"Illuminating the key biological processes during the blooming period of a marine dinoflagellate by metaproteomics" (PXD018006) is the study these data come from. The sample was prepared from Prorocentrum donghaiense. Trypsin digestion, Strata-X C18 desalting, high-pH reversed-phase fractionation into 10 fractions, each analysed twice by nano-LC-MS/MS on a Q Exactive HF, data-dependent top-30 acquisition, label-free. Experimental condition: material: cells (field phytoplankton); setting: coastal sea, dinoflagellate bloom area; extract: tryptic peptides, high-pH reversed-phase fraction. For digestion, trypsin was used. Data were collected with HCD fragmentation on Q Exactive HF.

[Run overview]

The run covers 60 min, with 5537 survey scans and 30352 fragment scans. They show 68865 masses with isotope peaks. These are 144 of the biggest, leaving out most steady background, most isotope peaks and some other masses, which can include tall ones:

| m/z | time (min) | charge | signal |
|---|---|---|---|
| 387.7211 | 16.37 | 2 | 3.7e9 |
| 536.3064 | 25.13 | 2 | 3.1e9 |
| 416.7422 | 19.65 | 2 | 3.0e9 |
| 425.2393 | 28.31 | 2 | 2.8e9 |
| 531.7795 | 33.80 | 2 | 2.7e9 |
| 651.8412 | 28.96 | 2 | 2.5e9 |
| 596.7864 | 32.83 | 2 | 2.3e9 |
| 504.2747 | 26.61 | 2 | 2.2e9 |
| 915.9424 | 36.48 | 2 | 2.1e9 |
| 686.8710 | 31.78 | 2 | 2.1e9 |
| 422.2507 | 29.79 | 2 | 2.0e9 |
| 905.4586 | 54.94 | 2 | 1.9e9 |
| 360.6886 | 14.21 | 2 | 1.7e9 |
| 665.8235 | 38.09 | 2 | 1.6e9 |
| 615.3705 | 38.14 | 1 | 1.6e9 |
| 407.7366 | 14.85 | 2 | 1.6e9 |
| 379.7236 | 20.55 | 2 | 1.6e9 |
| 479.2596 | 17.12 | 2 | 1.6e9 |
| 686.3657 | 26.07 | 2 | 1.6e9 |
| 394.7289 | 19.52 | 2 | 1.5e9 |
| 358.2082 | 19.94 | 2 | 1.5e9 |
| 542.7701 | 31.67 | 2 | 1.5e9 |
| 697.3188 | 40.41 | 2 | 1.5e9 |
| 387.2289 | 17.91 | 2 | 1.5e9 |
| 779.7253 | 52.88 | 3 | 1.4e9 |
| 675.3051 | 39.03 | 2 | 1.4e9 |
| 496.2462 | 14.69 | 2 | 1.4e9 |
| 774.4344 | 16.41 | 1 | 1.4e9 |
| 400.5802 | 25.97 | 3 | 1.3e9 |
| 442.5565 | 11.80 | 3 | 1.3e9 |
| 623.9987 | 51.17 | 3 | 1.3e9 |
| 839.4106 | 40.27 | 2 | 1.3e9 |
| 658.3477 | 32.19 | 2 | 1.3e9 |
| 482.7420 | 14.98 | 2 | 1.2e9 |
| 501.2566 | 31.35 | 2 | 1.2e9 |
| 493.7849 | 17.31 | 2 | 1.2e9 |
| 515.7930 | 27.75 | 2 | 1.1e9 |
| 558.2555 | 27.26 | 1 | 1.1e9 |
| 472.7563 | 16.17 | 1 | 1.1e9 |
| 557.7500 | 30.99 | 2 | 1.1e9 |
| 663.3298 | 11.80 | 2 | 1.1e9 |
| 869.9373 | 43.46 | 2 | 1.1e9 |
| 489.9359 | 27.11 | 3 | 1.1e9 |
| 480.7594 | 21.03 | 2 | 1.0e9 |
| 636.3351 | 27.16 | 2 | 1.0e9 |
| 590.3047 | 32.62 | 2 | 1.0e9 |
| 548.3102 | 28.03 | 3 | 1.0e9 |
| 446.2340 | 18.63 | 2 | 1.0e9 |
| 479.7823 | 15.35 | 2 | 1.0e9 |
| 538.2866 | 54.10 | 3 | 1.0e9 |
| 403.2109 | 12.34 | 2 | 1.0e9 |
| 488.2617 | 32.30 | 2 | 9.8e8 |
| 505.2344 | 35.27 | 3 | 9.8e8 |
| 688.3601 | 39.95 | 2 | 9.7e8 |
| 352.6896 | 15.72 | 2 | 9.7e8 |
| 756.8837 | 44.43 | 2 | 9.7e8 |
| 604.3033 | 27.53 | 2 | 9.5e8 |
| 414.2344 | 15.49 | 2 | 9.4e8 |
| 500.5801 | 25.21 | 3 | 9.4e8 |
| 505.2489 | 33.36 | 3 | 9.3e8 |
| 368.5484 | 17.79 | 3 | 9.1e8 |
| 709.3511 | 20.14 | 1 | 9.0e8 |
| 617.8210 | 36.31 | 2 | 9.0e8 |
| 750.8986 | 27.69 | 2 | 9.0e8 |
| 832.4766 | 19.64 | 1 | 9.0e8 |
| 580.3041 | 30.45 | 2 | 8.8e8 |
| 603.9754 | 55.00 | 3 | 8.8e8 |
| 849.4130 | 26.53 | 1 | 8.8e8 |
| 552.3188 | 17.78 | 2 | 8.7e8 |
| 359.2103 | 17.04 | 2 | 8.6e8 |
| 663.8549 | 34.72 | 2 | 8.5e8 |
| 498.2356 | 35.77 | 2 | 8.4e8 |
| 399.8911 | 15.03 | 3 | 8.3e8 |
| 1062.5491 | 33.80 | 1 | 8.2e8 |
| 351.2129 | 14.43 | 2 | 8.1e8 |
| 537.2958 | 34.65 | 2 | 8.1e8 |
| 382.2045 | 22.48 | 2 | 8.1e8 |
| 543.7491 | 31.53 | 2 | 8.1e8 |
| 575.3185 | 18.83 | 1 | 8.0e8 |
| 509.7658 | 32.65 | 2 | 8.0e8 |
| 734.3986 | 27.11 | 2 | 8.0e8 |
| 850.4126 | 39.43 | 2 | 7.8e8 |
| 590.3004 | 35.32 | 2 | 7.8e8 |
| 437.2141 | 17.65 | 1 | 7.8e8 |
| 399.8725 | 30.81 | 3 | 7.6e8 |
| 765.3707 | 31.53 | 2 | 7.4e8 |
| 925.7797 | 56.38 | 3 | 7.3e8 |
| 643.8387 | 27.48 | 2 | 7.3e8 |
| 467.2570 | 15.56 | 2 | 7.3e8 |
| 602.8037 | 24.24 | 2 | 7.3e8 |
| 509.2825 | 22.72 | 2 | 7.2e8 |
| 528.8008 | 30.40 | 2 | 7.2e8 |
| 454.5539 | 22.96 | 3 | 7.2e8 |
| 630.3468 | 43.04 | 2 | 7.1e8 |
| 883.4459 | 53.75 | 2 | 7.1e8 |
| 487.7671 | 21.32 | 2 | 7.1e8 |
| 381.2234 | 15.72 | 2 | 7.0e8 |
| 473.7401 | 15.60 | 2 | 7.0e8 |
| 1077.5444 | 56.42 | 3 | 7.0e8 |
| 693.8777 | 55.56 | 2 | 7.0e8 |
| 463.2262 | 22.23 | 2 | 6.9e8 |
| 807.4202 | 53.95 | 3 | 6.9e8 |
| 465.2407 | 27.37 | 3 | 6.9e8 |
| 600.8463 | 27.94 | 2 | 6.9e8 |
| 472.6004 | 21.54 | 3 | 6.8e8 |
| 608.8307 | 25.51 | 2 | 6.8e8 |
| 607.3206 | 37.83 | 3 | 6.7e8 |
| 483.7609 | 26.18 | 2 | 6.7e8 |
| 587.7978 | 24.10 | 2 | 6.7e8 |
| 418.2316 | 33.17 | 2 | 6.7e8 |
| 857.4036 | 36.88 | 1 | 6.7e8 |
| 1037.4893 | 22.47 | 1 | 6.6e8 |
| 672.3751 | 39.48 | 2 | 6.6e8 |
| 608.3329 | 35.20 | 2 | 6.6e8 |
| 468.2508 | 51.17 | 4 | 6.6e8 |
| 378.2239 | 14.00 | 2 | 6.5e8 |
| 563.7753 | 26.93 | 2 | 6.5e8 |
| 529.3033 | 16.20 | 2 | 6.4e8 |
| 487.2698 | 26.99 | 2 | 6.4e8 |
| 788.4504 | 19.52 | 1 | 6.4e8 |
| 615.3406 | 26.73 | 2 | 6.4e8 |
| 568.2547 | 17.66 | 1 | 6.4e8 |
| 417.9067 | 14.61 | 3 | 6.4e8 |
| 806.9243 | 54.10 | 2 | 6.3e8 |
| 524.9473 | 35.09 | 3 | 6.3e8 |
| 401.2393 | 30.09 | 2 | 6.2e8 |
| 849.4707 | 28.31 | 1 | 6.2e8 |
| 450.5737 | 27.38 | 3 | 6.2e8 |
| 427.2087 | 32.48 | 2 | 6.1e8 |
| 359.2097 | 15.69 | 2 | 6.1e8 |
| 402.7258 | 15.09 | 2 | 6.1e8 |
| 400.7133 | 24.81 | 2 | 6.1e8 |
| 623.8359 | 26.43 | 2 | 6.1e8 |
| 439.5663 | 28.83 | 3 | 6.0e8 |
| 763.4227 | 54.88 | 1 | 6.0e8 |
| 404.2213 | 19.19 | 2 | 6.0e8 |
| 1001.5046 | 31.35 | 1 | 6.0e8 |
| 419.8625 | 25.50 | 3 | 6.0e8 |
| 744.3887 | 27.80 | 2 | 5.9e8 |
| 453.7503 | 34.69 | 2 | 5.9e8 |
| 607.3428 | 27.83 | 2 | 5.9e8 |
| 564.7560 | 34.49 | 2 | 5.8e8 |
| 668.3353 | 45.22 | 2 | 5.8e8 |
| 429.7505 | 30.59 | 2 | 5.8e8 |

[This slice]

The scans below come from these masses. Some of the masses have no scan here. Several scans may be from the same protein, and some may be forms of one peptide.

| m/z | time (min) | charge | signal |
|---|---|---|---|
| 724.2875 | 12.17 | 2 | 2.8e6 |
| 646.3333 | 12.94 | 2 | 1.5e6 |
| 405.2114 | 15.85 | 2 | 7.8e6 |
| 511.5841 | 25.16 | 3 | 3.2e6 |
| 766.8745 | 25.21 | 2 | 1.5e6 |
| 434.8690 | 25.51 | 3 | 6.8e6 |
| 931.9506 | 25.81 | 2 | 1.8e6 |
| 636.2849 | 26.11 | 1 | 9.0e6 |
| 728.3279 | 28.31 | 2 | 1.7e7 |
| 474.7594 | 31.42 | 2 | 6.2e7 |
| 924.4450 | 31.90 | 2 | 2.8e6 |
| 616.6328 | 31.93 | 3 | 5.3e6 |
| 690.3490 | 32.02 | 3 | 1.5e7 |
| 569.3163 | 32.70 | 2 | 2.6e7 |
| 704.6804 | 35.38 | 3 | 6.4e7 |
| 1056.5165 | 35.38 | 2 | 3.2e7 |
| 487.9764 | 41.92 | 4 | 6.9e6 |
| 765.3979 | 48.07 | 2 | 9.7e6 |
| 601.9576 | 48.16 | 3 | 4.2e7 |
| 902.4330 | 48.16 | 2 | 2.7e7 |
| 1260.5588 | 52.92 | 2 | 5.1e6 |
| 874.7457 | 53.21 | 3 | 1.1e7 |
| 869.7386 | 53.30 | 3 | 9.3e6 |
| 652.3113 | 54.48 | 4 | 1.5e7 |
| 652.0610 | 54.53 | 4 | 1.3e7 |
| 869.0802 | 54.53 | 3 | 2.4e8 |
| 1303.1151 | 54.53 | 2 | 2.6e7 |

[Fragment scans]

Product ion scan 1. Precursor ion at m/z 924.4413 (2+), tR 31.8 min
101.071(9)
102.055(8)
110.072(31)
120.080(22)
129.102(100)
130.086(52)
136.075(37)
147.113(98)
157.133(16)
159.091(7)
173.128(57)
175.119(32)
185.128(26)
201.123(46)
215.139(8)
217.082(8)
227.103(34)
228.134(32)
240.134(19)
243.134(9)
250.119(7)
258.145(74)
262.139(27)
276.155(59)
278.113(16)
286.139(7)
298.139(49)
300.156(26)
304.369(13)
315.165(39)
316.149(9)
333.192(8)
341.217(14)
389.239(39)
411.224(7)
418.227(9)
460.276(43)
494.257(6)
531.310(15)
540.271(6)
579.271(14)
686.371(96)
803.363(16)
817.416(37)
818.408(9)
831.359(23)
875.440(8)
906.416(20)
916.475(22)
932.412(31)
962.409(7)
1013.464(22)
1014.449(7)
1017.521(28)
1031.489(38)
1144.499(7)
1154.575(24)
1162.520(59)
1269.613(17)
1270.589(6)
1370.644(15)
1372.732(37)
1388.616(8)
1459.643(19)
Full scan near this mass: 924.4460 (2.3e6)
Sequence: SLNYTN[Deamidated]HTVMPEALEK
Match confidence: very strong
Interpreted peaks: 102.055 -> immonium E, 110.072 -> immonium H, 129.102 -> y1-H2O, 130.086 -> y1-NH3, 136.075 -> immonium Y, 147.113 -> y1, 157.133 -> int. AL-CO, 173.128 -> a2, 185.128 -> int. AL, 201.123 -> b2, 215.139 -> int. LE-CO, 217.082 -> int. TN[Deamidated], 227.103 -> int. PE, 228.134 -> int. LN, 243.134 -> int. LE, 250.119 -> int. NY-CO, 258.145 -> y2-H2O, 276.155 -> y2, 278.113 -> int. NY, 298.139 -> b3-NH3, 315.165 -> b3, 389.239 -> y3, 411.224 -> int. PEAL, 460.276 -> y4, 579.271 -> b5, 686.371 -> y6, 803.363 -> a7, 817.416 -> y7, 831.359 -> b7, 916.475 -> y8, 932.412 -> b8, 1013.464 -> b9-H2O, 1014.449 -> b9-NH3, 1017.521 -> y9, 1031.489 -> b9, 1144.499 -> b10-H2O, 1154.575 -> y10, 1162.520 -> b10, 1269.613 -> y11, 1370.644 -> y12, 1388.616 -> b12, 1459.643 -> b13

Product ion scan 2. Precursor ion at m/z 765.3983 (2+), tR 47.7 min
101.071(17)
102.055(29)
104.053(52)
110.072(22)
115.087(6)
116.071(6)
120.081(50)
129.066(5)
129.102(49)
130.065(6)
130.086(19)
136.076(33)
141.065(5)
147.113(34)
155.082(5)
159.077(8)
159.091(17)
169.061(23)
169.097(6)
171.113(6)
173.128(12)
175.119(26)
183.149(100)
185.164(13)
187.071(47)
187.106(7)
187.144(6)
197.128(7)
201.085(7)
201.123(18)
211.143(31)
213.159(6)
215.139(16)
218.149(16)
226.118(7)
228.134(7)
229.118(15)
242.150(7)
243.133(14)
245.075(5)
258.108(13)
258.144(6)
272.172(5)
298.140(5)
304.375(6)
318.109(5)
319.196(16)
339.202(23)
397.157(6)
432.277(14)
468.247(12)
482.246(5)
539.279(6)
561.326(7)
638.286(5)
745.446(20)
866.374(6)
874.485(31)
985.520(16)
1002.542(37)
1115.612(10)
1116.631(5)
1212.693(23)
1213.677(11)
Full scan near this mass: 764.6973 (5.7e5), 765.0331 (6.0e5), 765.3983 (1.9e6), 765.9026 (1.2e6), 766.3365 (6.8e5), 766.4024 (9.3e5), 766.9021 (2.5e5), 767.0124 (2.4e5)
Sequence: EGMPIQEALELTAK
Match confidence: very strong
Interpreted peaks: 101.071 -> immonium Q, 102.055 -> a1, 104.053 -> immonium M, 129.102 -> y1-H2O, 130.086 -> y1-NH3, 147.113 -> y1, 159.077 -> a2, 169.061 -> b2-H2O, 183.149 -> int. PI-CO, 187.071 -> b2, 187.144 -> int. LT-CO, 197.128 -> int. LT-H2O, 201.085 -> int. EA, 201.123 -> y2-NH3, 211.143 -> int. PI, 215.139 -> int. LT, 218.149 -> y2, 242.150 -> int. IQ, 243.133 -> int. LE, 258.108 -> int. QE, 318.109 -> b3, 319.196 -> y3, 339.202 -> int. PIQ, 397.157 -> b4-H2O, 432.277 -> y4, 468.247 -> int. PIQE, 539.279 -> int. PIQEA, 561.326 -> y5, 638.286 -> b6-H2O, 745.446 -> y7, 874.485 -> y8, 985.520 -> y9-NH3, 1002.542 -> y9, 1115.612 -> y10, 1212.693 -> y11

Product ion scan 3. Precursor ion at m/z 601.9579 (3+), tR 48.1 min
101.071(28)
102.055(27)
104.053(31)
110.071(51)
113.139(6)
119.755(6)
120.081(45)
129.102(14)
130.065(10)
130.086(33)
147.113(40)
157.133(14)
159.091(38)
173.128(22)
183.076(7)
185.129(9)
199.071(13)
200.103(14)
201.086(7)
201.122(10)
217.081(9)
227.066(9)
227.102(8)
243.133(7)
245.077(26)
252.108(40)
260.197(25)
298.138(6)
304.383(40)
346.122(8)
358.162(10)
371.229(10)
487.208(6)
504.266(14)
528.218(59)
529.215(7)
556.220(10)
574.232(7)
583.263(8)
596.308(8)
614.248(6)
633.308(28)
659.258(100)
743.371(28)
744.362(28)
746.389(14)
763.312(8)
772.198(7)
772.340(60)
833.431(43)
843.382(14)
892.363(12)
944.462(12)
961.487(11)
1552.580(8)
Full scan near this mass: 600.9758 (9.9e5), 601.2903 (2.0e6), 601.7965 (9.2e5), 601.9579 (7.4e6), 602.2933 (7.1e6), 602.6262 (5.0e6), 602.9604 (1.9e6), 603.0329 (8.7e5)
Sequence: HNFEMLAQSLKDEIE
Match confidence: very strong
Interpreted peaks: 101.071 -> immonium Q, 102.055 -> immonium E, 104.053 -> immonium M, 110.071 -> immonium H, 120.081 -> immonium F, 157.133 -> int. LA-CO, 173.128 -> int. SL-CO, 185.129 -> int. LA, 200.103 -> int. AQ, 201.122 -> int. SL, 217.081 -> int. DE-CO, 227.066 -> int. DE-H2O, 243.133 -> y2-H2O, 245.077 -> int. DE, 252.108 -> b2, 358.162 -> int. DEI, 487.208 -> y4-H2O, 528.218 -> b4, 633.308 -> y5, 659.258 -> b5, 746.389 -> y6, 772.340 -> b6, 833.431 -> y7, 843.382 -> b7, 944.462 -> y8-NH3, 961.487 -> y8

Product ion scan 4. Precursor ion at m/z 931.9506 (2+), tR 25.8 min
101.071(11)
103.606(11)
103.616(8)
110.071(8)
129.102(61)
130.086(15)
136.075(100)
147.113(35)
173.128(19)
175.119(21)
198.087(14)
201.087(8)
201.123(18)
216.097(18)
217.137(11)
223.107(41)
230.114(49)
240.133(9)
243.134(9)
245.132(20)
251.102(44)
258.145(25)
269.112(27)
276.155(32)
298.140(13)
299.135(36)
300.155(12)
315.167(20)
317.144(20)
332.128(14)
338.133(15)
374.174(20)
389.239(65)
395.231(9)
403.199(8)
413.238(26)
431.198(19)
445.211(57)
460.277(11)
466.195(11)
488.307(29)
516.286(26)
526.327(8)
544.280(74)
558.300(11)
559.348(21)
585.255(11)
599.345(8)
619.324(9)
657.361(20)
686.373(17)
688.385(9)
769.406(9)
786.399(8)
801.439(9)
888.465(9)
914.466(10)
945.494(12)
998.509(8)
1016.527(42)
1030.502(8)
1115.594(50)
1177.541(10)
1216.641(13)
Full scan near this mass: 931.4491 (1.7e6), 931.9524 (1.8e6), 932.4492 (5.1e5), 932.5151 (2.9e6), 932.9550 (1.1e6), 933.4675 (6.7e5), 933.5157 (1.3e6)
Against scan 1, this peptide measures about 15.02 Da heavier. The peaks in common include that scan's b2, b3, y1, y2, y3, y4 and y6. Moved by the same mass: scan 1's b10 to 1177.541.
Sequence: SLNYTNHTVM[Oxidation]PEALEK
Match confidence: very strong
Interpreted peaks: 110.071 -> immonium H, 129.102 -> y1-H2O, 130.086 -> y1-NH3, 136.075 -> immonium Y, 147.113 -> y1, 173.128 -> a2, 201.123 -> b2, 258.145 -> y2-H2O, 276.155 -> y2, 298.140 -> b3-NH3, 315.167 -> b3, 389.239 -> y3, 445.211 -> int. TVM[Oxidation]P, 460.277 -> y4, 686.373 -> y6, 769.406 -> y7-CH4SO, 914.466 -> y8-H2O, 1030.502 -> b9, 1177.541 -> b10

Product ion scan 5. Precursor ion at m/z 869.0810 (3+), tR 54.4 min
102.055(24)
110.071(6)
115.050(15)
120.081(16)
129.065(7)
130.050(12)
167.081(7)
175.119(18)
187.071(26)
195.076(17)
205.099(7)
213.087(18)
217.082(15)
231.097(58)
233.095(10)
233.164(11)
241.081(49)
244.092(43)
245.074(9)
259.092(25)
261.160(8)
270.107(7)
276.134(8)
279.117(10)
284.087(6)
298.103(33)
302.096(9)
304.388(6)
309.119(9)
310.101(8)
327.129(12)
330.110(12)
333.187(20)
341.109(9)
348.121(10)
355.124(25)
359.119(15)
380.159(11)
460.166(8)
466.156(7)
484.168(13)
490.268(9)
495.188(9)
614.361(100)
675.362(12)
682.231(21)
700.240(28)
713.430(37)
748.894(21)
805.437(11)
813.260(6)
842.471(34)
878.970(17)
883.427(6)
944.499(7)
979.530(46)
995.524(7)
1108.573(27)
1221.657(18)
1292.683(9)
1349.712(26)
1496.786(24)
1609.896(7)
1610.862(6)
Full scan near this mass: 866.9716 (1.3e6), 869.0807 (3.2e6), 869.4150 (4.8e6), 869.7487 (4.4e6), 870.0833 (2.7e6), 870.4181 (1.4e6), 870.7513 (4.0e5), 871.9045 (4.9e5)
Sequence: EEGGEDTMFIFGALEHEVPAISAR
Match confidence: very strong
Interpreted peaks: 102.055 -> a1, 110.071 -> immonium H, 115.050 -> int. GG, 120.081 -> immonium F, 129.065 -> int. GA, 175.119 -> y1, 187.071 -> int. EG, 205.099 -> int. FG, 217.082 -> int. DT, 231.097 -> a2, 233.095 -> int. TM, 233.164 -> int. FI-CO, 241.081 -> b2-H2O, 244.092 -> int. EGG, 245.074 -> int. ED, 259.092 -> b2, 261.160 -> int. FI, 276.134 -> int. FGA, 279.117 -> int. MF, 284.087 -> int. GED-H2O, 298.103 -> b3-H2O, 302.096 -> int. GED, 330.110 -> int. DTM-H2O, 333.187 -> y3, 348.121 -> int. DTM, 355.124 -> b4-H2O, 359.119 -> int. GGED, 484.168 -> b5-H2O, 490.268 -> y9 2+, 495.188 -> int. DTMF, 614.361 -> y6, 675.362 -> y13 2+, 700.240 -> b7-H2O, 713.430 -> y7, 748.894 -> y14 2+, 805.437 -> y15 2+, 842.471 -> y8, 878.970 -> y16 2+, 944.499 -> y17 2+, 979.530 -> y9, 1108.573 -> y10, 1221.657 -> y11, 1292.683 -> y12, 1349.712 -> y13, 1496.786 -> y14

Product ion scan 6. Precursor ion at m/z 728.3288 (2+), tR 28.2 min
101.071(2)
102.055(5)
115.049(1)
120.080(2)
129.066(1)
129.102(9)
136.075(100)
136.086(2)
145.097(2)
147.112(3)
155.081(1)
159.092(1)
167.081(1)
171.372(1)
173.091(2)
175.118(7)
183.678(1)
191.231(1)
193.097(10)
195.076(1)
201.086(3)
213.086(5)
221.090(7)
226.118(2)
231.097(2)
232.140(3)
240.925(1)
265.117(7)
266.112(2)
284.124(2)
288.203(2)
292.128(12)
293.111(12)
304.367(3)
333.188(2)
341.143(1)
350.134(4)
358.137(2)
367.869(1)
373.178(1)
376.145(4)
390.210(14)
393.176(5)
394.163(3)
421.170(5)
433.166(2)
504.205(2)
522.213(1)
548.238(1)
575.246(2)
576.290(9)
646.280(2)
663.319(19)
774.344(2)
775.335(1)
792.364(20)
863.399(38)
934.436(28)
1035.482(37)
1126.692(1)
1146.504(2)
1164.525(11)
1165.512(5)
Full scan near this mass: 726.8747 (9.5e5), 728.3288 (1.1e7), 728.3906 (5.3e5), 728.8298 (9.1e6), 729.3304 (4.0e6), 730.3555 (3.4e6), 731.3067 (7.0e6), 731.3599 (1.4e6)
Sequence: AGYETAAESWGTGR
Match confidence: very strong
Interpreted peaks: 101.071 -> a2, 102.055 -> immonium E, 129.066 -> b2, 136.075 -> immonium Y, 145.097 -> int. TA-CO, 155.081 -> int. TA-H2O, 159.092 -> immonium W, 173.091 -> int. TA, 175.118 -> y1, 193.097 -> int. GY-CO, 201.086 -> int. AE, 213.086 -> int. ET-H2O, 221.090 -> int. GY, 231.097 -> int. ET, 232.140 -> y2, 265.117 -> int. YE-CO, 292.128 -> b3, 293.111 -> int. YE, 333.188 -> y3, 350.134 -> int. GYE, 373.178 -> y4-NH3, 390.210 -> y4, 393.176 -> a4, 394.163 -> int. YET, 421.170 -> b4, 504.205 -> b5-H2O, 522.213 -> b5, 575.246 -> b6-H2O, 576.290 -> y5, 646.280 -> b7-H2O, 663.319 -> y6, 774.344 -> y7-H2O, 792.364 -> y7, 863.399 -> y8, 934.436 -> y9, 1035.482 -> y10, 1146.504 -> y11-H2O, 1164.525 -> y11

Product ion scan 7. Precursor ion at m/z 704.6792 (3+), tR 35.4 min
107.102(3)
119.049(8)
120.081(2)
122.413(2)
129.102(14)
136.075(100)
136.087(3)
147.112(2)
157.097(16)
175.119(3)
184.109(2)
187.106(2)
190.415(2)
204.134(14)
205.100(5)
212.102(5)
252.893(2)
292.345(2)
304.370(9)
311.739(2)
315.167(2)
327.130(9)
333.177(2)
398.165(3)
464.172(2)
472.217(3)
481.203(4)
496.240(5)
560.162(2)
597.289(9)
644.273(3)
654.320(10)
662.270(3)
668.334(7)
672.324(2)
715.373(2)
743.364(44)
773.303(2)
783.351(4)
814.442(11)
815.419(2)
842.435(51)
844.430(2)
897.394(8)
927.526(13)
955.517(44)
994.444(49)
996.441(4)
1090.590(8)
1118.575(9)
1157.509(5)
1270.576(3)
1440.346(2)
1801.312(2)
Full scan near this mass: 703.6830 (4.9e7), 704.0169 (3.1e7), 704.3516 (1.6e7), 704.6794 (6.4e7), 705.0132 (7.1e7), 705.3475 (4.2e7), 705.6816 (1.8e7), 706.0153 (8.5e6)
Sequence: RAEDLSAVLYPNDATYEGK
Match confidence: very strong
Interpreted peaks: 129.102 -> y1-H2O, 136.075 -> immonium Y, 147.112 -> y1, 184.109 -> int. PN-CO, 187.106 -> y2-NH3, 204.134 -> y2, 212.102 -> int. PN, 315.167 -> y3-H2O, 327.130 -> int. PND, 333.177 -> y3, 398.165 -> int. PNDA, 472.217 -> b4, 496.240 -> y4, 597.289 -> y5, 654.320 -> b6-H2O, 672.324 -> b6, 715.373 -> a7, 743.364 -> b7, 783.351 -> y7, 814.442 -> a8, 842.435 -> b8, 897.394 -> y8, 927.526 -> a9, 955.517 -> b9, 994.444 -> y9, 1090.590 -> a10, 1118.575 -> b10, 1157.509 -> y10

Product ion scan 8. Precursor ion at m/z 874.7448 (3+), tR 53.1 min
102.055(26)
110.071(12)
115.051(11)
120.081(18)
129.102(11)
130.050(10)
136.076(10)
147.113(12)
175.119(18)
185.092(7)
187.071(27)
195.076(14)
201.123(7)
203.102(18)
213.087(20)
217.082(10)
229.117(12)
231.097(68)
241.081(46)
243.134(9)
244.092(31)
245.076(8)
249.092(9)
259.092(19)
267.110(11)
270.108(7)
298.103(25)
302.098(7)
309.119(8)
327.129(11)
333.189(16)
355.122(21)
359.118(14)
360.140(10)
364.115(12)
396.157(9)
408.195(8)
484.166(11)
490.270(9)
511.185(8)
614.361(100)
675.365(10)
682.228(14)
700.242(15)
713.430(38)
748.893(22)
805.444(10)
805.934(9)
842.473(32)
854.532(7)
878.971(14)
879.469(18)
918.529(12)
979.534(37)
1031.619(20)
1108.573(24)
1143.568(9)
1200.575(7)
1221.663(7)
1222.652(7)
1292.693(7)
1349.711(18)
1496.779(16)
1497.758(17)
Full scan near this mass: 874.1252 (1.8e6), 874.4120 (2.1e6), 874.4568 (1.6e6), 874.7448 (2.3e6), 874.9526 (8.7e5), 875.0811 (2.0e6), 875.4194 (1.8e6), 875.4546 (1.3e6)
Sequence: EEGGEDTM[Oxidation]FIFGALEHEVPAISAR picked at isotope +1
Match confidence: very strong
Interpreted peaks: 102.055 -> a1, 110.071 -> immonium H, 115.051 -> int. GG, 120.081 -> immonium F, 175.119 -> y1, 187.071 -> int. EG, 201.123 -> int. IS, 217.082 -> int. DT, 229.117 -> int. EV, 231.097 -> a2, 241.081 -> b2-H2O, 243.134 -> int. LE, 244.092 -> int. EGG, 245.076 -> int. ED, 249.092 -> int. TM[Oxidation], 259.092 -> b2, 267.110 -> int. EH, 298.103 -> b3-H2O, 302.098 -> int. GED, 333.189 -> y3, 355.122 -> b4-H2O, 359.118 -> int. GGED, 364.115 -> int. DTM[Oxidation], 396.157 -> int. TM[Oxidation]F, 408.195 -> int. M[Oxidation]FI, 484.166 -> b5-H2O, 490.270 -> y9 2+, 511.185 -> int. DTM[Oxidation]F, 614.361 -> y6, 675.365 -> y13 2+, 700.242 -> b7-H2O, 713.430 -> y7, 748.893 -> y14 2+, 805.444 -> y15 2+, 842.473 -> y8, 878.971 -> y16 2+, 879.469 -> y16 2+ M+1, 979.534 -> y9, 1108.573 -> y10, 1221.663 -> y11, 1292.693 -> y12, 1349.711 -> y13, 1496.779 -> y14

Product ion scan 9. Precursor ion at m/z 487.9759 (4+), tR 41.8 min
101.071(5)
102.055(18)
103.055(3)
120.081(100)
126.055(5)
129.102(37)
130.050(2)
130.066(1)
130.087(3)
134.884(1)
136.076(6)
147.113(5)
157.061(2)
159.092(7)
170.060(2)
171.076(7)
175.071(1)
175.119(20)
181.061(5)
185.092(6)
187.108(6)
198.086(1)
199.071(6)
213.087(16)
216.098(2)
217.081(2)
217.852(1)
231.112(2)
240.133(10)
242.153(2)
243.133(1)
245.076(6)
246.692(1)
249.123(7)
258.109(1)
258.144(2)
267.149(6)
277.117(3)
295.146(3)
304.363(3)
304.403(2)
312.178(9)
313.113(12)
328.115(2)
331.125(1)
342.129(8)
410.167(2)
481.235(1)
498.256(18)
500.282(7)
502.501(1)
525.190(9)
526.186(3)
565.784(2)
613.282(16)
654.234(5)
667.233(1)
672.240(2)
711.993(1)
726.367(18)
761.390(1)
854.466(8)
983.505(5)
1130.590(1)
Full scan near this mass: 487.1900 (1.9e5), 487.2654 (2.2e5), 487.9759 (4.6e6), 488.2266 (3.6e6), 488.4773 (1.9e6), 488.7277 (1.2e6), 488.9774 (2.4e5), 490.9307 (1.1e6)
Sequence: unidentified

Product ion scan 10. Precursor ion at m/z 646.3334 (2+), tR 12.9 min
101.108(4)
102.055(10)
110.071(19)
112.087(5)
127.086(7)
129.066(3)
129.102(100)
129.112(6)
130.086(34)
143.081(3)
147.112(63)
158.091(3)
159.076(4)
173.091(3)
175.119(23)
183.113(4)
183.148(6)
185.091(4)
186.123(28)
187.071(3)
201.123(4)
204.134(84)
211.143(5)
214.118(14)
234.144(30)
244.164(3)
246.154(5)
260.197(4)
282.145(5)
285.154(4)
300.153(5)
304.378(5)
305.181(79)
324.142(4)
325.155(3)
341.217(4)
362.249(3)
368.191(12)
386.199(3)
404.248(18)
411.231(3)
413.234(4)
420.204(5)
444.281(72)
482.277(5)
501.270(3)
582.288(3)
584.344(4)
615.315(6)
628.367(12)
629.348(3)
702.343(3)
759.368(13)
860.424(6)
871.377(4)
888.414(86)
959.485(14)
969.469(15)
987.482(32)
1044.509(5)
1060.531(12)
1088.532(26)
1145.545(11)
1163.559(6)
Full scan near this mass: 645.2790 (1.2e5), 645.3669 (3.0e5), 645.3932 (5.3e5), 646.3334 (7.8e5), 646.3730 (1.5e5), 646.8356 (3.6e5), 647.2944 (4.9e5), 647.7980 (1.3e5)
Sequence: RGLSSNSGEVTGK
Match confidence: very strong
Interpreted peaks: 101.108 -> immonium K, 102.055 -> immonium E, 112.087 -> immonium R-NH3, 129.102 -> y1-H2O, 129.112 -> a1, 130.086 -> y1-NH3, 147.112 -> y1, 159.076 -> int. TG, 183.113 -> int. LS-H2O, 186.123 -> y2-H2O, 187.071 -> int. GE, 201.123 -> int. LS, 204.134 -> y2, 305.181 -> y3, 404.248 -> y4, 501.270 -> b5, 615.315 -> b6, 702.343 -> b7, 759.368 -> b8, 860.424 -> a9, 871.377 -> b9-NH3, 888.414 -> b9, 959.485 -> a10, 969.469 -> b10-H2O, 987.482 -> b10, 1060.531 -> y11-H2O, 1088.532 -> b11, 1145.545 -> b12

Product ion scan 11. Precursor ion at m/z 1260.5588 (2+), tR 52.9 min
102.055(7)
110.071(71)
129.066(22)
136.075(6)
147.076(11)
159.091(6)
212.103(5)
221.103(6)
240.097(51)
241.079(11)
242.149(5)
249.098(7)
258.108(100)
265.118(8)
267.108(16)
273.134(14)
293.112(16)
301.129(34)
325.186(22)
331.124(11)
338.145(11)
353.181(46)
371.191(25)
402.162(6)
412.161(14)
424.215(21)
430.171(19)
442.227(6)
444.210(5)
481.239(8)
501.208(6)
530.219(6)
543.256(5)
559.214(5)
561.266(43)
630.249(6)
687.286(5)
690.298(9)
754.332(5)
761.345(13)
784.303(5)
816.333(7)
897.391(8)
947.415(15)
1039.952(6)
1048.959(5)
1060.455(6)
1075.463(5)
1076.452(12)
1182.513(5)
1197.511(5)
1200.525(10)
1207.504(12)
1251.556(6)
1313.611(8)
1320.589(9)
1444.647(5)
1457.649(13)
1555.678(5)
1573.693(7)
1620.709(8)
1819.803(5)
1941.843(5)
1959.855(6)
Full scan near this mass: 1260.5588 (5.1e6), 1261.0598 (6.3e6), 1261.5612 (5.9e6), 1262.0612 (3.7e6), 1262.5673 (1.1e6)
Sequence: EQIAGSDAQYHLMEWAEHYEL
Match confidence: very strong
Interpreted peaks: 102.055 -> a1, 110.071 -> immonium H, 129.066 -> int. AG, 136.075 -> immonium Y, 159.091 -> immonium W, 240.097 -> b2-H2O, 241.079 -> b2-NH3, 242.149 -> int. QI, 249.098 -> int. EH-H2O, 258.108 -> b2, 265.118 -> int. YE-CO, 267.108 -> int. EH, 273.134 -> int. YH-CO, 293.112 -> int. YE, 301.129 -> int. YH, 331.124 -> int. AGSD, 338.145 -> int. AEH, 353.181 -> b3-H2O, 371.191 -> b3, 402.162 -> int. SDAQ, 412.161 -> int. EHY-H2O, 430.171 -> int. EHY, 442.227 -> b4, 481.239 -> b5-H2O, 501.208 -> int. AEHY, 543.256 -> y4-H2O, 559.214 -> int. EHYE, 561.266 -> y4, 754.332 -> b8-H2O, 761.345 -> y6, 947.415 -> y7, 1039.952 -> y17 2+, 1048.959 -> b18 2+, 1075.463 -> y18 2+, 1182.513 -> b11-H2O, 1200.525 -> b11, 1207.504 -> y9, 1251.556 -> precursor-H2O 2+, 1313.611 -> b12, 1320.589 -> y10, 1444.647 -> b13, 1457.649 -> y11, 1555.678 -> b14-H2O, 1573.693 -> b14, 1620.709 -> y12, 1819.803 -> y14, 1941.843 -> b17-H2O, 1959.855 -> b17

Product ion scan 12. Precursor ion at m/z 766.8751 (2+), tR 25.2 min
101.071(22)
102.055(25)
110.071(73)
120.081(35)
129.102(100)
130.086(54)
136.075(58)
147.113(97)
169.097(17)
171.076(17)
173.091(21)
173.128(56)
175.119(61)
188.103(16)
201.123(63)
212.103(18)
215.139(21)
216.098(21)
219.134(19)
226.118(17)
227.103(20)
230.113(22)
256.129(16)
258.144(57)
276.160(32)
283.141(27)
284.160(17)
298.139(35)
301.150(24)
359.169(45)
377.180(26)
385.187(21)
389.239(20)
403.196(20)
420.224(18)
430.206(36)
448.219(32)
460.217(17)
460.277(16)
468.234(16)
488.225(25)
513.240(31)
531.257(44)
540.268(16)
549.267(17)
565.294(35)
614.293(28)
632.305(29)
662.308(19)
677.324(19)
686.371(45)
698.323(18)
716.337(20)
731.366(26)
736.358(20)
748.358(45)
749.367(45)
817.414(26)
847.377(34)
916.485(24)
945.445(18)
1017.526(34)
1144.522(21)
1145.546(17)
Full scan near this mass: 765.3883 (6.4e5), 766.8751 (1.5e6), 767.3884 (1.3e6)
Compared with scan 1, the neutral mass is about 315.13 Da lighter. Shared peaks include scan 1's y1, y2, y3, y4, y6, y7, y8 and y9. Shifted by that mass: scan 1's b10 to 847.377 (b7 here), b13 to 1144.522 (b10 here).
Sequence: YTNHTVMPEALEK
Match confidence: very strong
Interpreted peaks: 102.055 -> immonium E, 110.071 -> immonium H, 129.102 -> y1-H2O, 130.086 -> y1-NH3, 136.075 -> immonium Y, 147.113 -> y1, 258.144 -> y2-H2O, 276.160 -> y2, 298.139 -> int. PEA, 389.239 -> y3, 460.277 -> y4, 540.268 -> int. PEALE, 686.371 -> y6, 698.323 -> b6-H2O, 716.337 -> b6, 817.414 -> y7, 847.377 -> b7, 916.485 -> y8, 1017.526 -> y9, 1144.522 -> b10

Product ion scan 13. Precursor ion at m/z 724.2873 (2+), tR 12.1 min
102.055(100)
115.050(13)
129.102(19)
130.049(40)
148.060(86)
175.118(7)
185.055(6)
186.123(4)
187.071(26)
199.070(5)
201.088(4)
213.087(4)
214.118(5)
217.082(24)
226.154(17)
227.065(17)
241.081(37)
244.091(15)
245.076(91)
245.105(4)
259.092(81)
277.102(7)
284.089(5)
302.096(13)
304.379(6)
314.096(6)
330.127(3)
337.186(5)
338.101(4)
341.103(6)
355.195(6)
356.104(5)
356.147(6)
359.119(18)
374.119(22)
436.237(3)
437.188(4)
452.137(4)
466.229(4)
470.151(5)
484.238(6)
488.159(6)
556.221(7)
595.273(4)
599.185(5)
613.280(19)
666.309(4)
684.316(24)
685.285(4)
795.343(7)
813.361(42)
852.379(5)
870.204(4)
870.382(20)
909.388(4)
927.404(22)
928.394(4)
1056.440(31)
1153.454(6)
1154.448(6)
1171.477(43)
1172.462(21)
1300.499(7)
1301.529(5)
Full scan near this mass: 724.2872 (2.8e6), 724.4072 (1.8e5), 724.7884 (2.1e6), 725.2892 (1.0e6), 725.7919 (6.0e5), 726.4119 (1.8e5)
Sequence: not identified

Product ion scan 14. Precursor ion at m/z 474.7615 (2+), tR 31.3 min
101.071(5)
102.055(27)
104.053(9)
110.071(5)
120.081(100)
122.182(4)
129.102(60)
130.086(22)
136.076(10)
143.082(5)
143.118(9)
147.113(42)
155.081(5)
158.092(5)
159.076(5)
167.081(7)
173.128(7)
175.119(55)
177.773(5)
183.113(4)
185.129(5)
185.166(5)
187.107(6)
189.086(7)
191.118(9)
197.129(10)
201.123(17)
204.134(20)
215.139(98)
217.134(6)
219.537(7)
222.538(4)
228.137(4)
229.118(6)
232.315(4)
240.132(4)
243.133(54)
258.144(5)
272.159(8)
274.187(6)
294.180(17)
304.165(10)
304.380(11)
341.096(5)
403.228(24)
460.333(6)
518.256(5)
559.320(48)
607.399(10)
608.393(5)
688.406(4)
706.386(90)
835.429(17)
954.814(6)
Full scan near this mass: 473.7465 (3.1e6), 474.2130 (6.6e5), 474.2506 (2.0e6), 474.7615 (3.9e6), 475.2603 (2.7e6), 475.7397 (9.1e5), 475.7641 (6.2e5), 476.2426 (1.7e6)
Sequence: LEFGVVER
Match confidence: strong
Interpreted peaks: 102.055 -> immonium E, 120.081 -> immonium F, 158.092 -> y1-NH3, 175.119 -> y1, 201.123 -> int. VE-CO, 215.139 -> a2, 229.118 -> int. VE, 243.133 -> b2, 304.165 -> y2, 403.228 -> y3, 559.320 -> y5, 706.386 -> y6, 835.429 -> y7

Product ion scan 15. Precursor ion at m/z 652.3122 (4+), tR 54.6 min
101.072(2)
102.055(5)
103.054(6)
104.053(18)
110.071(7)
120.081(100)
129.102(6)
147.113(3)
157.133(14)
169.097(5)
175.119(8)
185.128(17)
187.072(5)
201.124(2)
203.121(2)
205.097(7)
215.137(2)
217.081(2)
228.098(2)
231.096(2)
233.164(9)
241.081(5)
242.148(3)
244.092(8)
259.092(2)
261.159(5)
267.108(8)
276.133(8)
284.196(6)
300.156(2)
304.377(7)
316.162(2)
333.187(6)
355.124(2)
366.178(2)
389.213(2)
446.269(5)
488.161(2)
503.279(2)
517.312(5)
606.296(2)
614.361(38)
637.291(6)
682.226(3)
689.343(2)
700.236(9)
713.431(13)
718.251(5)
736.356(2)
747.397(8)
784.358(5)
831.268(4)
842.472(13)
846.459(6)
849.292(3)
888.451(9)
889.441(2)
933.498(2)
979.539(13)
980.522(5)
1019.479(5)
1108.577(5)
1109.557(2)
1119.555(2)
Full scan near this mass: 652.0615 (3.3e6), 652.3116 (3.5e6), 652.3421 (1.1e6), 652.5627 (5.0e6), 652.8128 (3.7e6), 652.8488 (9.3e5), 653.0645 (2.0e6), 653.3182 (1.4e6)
Sequence: EEGGEDTMFIFGALEHEVPAISAR picked at isotope +1
Match confidence: very strong
Interpreted peaks: 102.055 -> a1, 104.053 -> immonium M, 110.071 -> immonium H, 120.081 -> immonium F, 157.133 -> int. AL-CO, 169.097 -> int. PA, 175.119 -> y1, 185.128 -> int. AL, 187.072 -> int. EG, 201.124 -> int. IS, 205.097 -> int. FG, 217.081 -> int. DT, 231.096 -> a2, 233.164 -> int. FI-CO, 241.081 -> b2-H2O, 242.148 -> int. GAL, 244.092 -> int. EGG, 259.092 -> b2, 261.159 -> int. FI, 267.108 -> int. EH, 276.133 -> int. FGA, 316.162 -> y3-NH3, 333.187 -> y3, 355.124 -> b4-H2O, 366.178 -> int. HEV, 446.269 -> y4, 517.312 -> y5, 614.361 -> y6, 700.236 -> b7-H2O, 713.431 -> y7, 718.251 -> b7, 842.472 -> y8, 849.292 -> b8, 979.539 -> y9, 1108.577 -> y10

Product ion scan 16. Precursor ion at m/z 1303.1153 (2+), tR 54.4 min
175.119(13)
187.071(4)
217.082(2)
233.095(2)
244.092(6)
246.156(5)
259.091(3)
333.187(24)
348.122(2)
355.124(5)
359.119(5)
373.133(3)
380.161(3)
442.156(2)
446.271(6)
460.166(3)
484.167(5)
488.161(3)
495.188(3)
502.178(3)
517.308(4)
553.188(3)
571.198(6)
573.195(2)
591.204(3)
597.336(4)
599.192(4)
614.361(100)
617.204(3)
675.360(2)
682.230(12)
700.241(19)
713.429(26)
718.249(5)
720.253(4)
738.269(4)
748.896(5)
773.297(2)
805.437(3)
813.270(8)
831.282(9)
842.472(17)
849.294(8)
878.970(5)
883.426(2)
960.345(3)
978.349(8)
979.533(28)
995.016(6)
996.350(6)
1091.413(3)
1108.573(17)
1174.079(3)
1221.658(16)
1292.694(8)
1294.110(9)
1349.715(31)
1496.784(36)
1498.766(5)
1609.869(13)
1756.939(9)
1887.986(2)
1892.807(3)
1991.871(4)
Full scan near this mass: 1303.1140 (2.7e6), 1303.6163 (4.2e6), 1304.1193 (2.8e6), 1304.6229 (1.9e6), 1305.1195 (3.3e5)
Same neutral mass as scan 5, in a different charge state and at about the same time. The peaks in common include scan 5's y11, y12, y13, y13 2+, y14, y14 2+, y15 2+ and y16 2+.
Sequence: EEGGEDTMFIFGALEHEVPAISAR
Match confidence: very strong
Interpreted peaks: 175.119 -> y1, 187.071 -> int. EG, 217.082 -> int. DT, 233.095 -> int. TM, 244.092 -> int. EGG, 246.156 -> y2, 259.091 -> b2, 333.187 -> y3, 348.122 -> int. DTM, 355.124 -> b4-H2O, 359.119 -> int. GGED, 373.133 -> b4, 380.161 -> int. TMF, 446.271 -> y4, 484.167 -> b5-H2O, 495.188 -> int. DTMF, 502.178 -> b5, 517.308 -> y5, 597.336 -> y6-NH3, 599.192 -> b6-H2O, 614.361 -> y6, 617.204 -> b6, 675.360 -> y13 2+, 700.241 -> b7-H2O, 713.429 -> y7, 718.249 -> b7, 748.896 -> y14 2+, 805.437 -> y15 2+, 831.282 -> b8-H2O, 842.472 -> y8, 849.294 -> b8, 878.970 -> y16 2+, 978.349 -> b9-H2O, 979.533 -> y9, 995.016 -> y18 2+, 1108.573 -> y10, 1174.079 -> y22 2+, 1221.658 -> y11, 1292.694 -> y12, 1294.110 -> precursor-H2O 2+, 1349.715 -> y13, 1496.784 -> y14, 1609.869 -> y15, 1756.939 -> y16, 1887.986 -> y17, 1892.807 -> b17, 1991.871 -> b18

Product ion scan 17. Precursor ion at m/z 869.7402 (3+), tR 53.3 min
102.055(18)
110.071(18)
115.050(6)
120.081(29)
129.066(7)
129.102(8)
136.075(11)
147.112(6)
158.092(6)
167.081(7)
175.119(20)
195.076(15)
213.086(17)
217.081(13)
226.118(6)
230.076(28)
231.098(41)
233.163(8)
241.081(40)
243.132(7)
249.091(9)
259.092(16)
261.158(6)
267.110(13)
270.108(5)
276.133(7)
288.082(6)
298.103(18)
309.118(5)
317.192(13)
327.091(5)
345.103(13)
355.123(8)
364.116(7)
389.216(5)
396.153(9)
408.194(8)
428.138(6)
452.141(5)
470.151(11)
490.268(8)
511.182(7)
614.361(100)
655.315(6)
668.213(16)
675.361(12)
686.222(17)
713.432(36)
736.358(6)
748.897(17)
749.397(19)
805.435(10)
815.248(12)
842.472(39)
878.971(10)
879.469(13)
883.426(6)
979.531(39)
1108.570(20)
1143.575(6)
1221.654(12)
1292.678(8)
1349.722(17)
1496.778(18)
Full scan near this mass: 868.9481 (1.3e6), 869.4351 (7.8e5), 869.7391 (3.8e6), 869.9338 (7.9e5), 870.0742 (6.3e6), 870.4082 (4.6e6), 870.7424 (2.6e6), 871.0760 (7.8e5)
Sequence: EEGGEDTMFIFGALEHEVPAISAR picked at isotope +2
Match confidence: strong
Interpreted peaks: 102.055 -> a1, 110.071 -> immonium H, 115.050 -> int. GG, 120.081 -> immonium F, 129.066 -> int. GA, 158.092 -> y1-NH3, 175.119 -> y1, 217.081 -> int. DT, 231.098 -> a2, 233.163 -> int. FI-CO, 241.081 -> b2-H2O, 243.132 -> int. LE, 259.092 -> b2, 261.158 -> int. FI, 267.110 -> int. EH, 276.133 -> int. FGA, 298.103 -> b3-H2O, 355.123 -> b4-H2O, 389.216 -> int. IFGA, 396.153 -> int. EHE, 490.268 -> y9 2+, 614.361 -> y6, 675.361 -> y13 2+, 713.432 -> y7, 748.897 -> y14 2+, 749.397 -> y14 2+ M+1, 805.435 -> y15 2+, 842.472 -> y8, 878.971 -> y16 2+, 879.469 -> y16 2+ M+1, 979.531 -> y9, 1108.570 -> y10, 1221.654 -> y11, 1292.678 -> y12, 1349.722 -> y13, 1496.778 -> y14

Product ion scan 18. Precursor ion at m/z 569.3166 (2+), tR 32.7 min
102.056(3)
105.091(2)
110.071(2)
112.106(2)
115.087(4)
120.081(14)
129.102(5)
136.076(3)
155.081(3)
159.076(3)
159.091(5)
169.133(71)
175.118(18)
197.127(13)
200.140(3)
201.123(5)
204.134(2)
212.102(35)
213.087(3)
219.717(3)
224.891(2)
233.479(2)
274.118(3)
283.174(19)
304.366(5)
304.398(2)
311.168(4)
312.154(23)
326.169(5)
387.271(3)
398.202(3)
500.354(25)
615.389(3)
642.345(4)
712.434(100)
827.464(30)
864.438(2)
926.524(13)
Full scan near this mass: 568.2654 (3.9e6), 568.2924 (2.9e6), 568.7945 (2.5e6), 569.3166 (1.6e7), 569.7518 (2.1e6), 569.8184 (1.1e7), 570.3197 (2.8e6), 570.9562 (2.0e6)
Sequence: GGPVDPDLVIR
Match confidence: very strong
Interpreted peaks: 155.081 -> int. GP, 169.133 -> int. PV-CO, 175.118 -> y1, 197.127 -> int. PV, 212.102 -> b3, 213.087 -> int. DP, 283.174 -> a4, 311.168 -> b4, 312.154 -> int. PVD, 326.169 -> int. PDL, 387.271 -> y3, 500.354 -> y4, 615.389 -> y5, 712.434 -> y6, 827.464 -> y7, 926.524 -> y8

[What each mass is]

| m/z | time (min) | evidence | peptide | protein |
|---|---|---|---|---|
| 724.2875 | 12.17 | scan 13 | unlabelled | - |
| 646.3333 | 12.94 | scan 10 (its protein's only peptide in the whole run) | RGLSSNSGEVTGK | Uncharacterized protein (A0ABN9U6S9) (rests on one peptide) |
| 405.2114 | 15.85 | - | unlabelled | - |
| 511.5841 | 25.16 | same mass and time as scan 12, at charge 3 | YTNHTVMPEALEK | Alpha-1,4 glucan phosphorylase (A0ABN9RHF7) |
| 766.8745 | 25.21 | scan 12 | YTNHTVMPEALEK | Alpha-1,4 glucan phosphorylase (A0ABN9RHF7) |
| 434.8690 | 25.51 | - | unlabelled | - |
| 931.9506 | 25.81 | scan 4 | SLNYTNHTVM[Oxidation]PEALEK | Alpha-1,4 glucan phosphorylase (A0ABN9RHF7) |
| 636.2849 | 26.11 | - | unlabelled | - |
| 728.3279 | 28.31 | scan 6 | AGYETAAESWGTGR | Large ribosomal subunit protein uL4 C-terminal domain-containing protein (A0ABN9R6W0) |
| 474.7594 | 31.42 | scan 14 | LEFGVVER | Proteasome subunit alpha type (A0ABN9XD43) |
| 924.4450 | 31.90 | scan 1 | SLNYTN[Deamidated]HTVMPEALEK | Alpha-1,4 glucan phosphorylase (A0ABN9RHF7) |
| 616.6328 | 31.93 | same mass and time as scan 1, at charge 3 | SLNYTN[Deamidated]HTVMPEALEK | Alpha-1,4 glucan phosphorylase (A0ABN9RHF7) |
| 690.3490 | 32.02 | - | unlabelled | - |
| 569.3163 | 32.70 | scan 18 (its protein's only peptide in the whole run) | GGPVDPDLVIR | Reticulocyte-binding protein 2-like a (A0ABN9WQX7) (rests on one peptide) |
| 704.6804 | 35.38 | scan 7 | RAEDLSAVLYPNDATYEGK | Alpha-1,4 glucan phosphorylase (A0ABN9RHF7) |
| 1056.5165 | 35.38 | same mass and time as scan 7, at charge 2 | RAEDLSAVLYPNDATYEGK | Alpha-1,4 glucan phosphorylase (A0ABN9RHF7) |
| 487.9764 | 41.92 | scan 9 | unlabelled | - |
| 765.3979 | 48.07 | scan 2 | EGMPIQEALELTAK | Proteasome subunit alpha type (A0ABN9XD43) |
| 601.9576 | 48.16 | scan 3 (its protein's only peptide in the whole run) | HNFEMLAQSLKDEIE | Uncharacterized protein (A0ABN9WJC7) (rests on one peptide) |
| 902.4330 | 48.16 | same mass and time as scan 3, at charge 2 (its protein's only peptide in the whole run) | HNFEMLAQSLKDEIE | Uncharacterized protein (A0ABN9WJC7) (rests on one peptide) |
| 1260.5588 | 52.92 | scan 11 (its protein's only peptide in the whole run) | EQIAGSDAQYHLMEWAEHYEL | EF-hand domain-containing protein (A0ABN9WGG6) (rests on one peptide) |
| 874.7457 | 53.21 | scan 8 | EEGGEDTM[Oxidation]FIFGALEHEVPAISAR picked at isotope +1 | Alpha-1,4 glucan phosphorylase (A0ABN9RHF7) |
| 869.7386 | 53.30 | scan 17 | EEGGEDTMFIFGALEHEVPAISAR picked at isotope +2 | Alpha-1,4 glucan phosphorylase (A0ABN9RHF7) |
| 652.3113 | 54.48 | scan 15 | EEGGEDTMFIFGALEHEVPAISAR picked at isotope +1 | Alpha-1,4 glucan phosphorylase (A0ABN9RHF7) |
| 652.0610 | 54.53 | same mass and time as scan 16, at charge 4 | EEGGEDTMFIFGALEHEVPAISAR | Alpha-1,4 glucan phosphorylase (A0ABN9RHF7) |
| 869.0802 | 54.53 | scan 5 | EEGGEDTMFIFGALEHEVPAISAR | Alpha-1,4 glucan phosphorylase (A0ABN9RHF7) |
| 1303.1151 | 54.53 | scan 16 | EEGGEDTMFIFGALEHEVPAISAR | Alpha-1,4 glucan phosphorylase (A0ABN9RHF7) |

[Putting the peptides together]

- Scans 1, 4, 5, 7, 8, 12, 15, 16 and 17: 4 peptides of Alpha-1,4 glucan phosphorylase (PCOR1329_LOCUS20764, A0ABN9RHF7, Prorocentrum cordatum). These scans cover residues 298-316, 391-406 and 704-727 of its 854 residues.
- Scans 2 and 14: 2 peptides of Proteasome subunit alpha type (PCOR1329_LOCUS74606, A0ABN9XD43, Prorocentrum cordatum). These scans cover residues 220-233 and 249-256 of its 290 residues.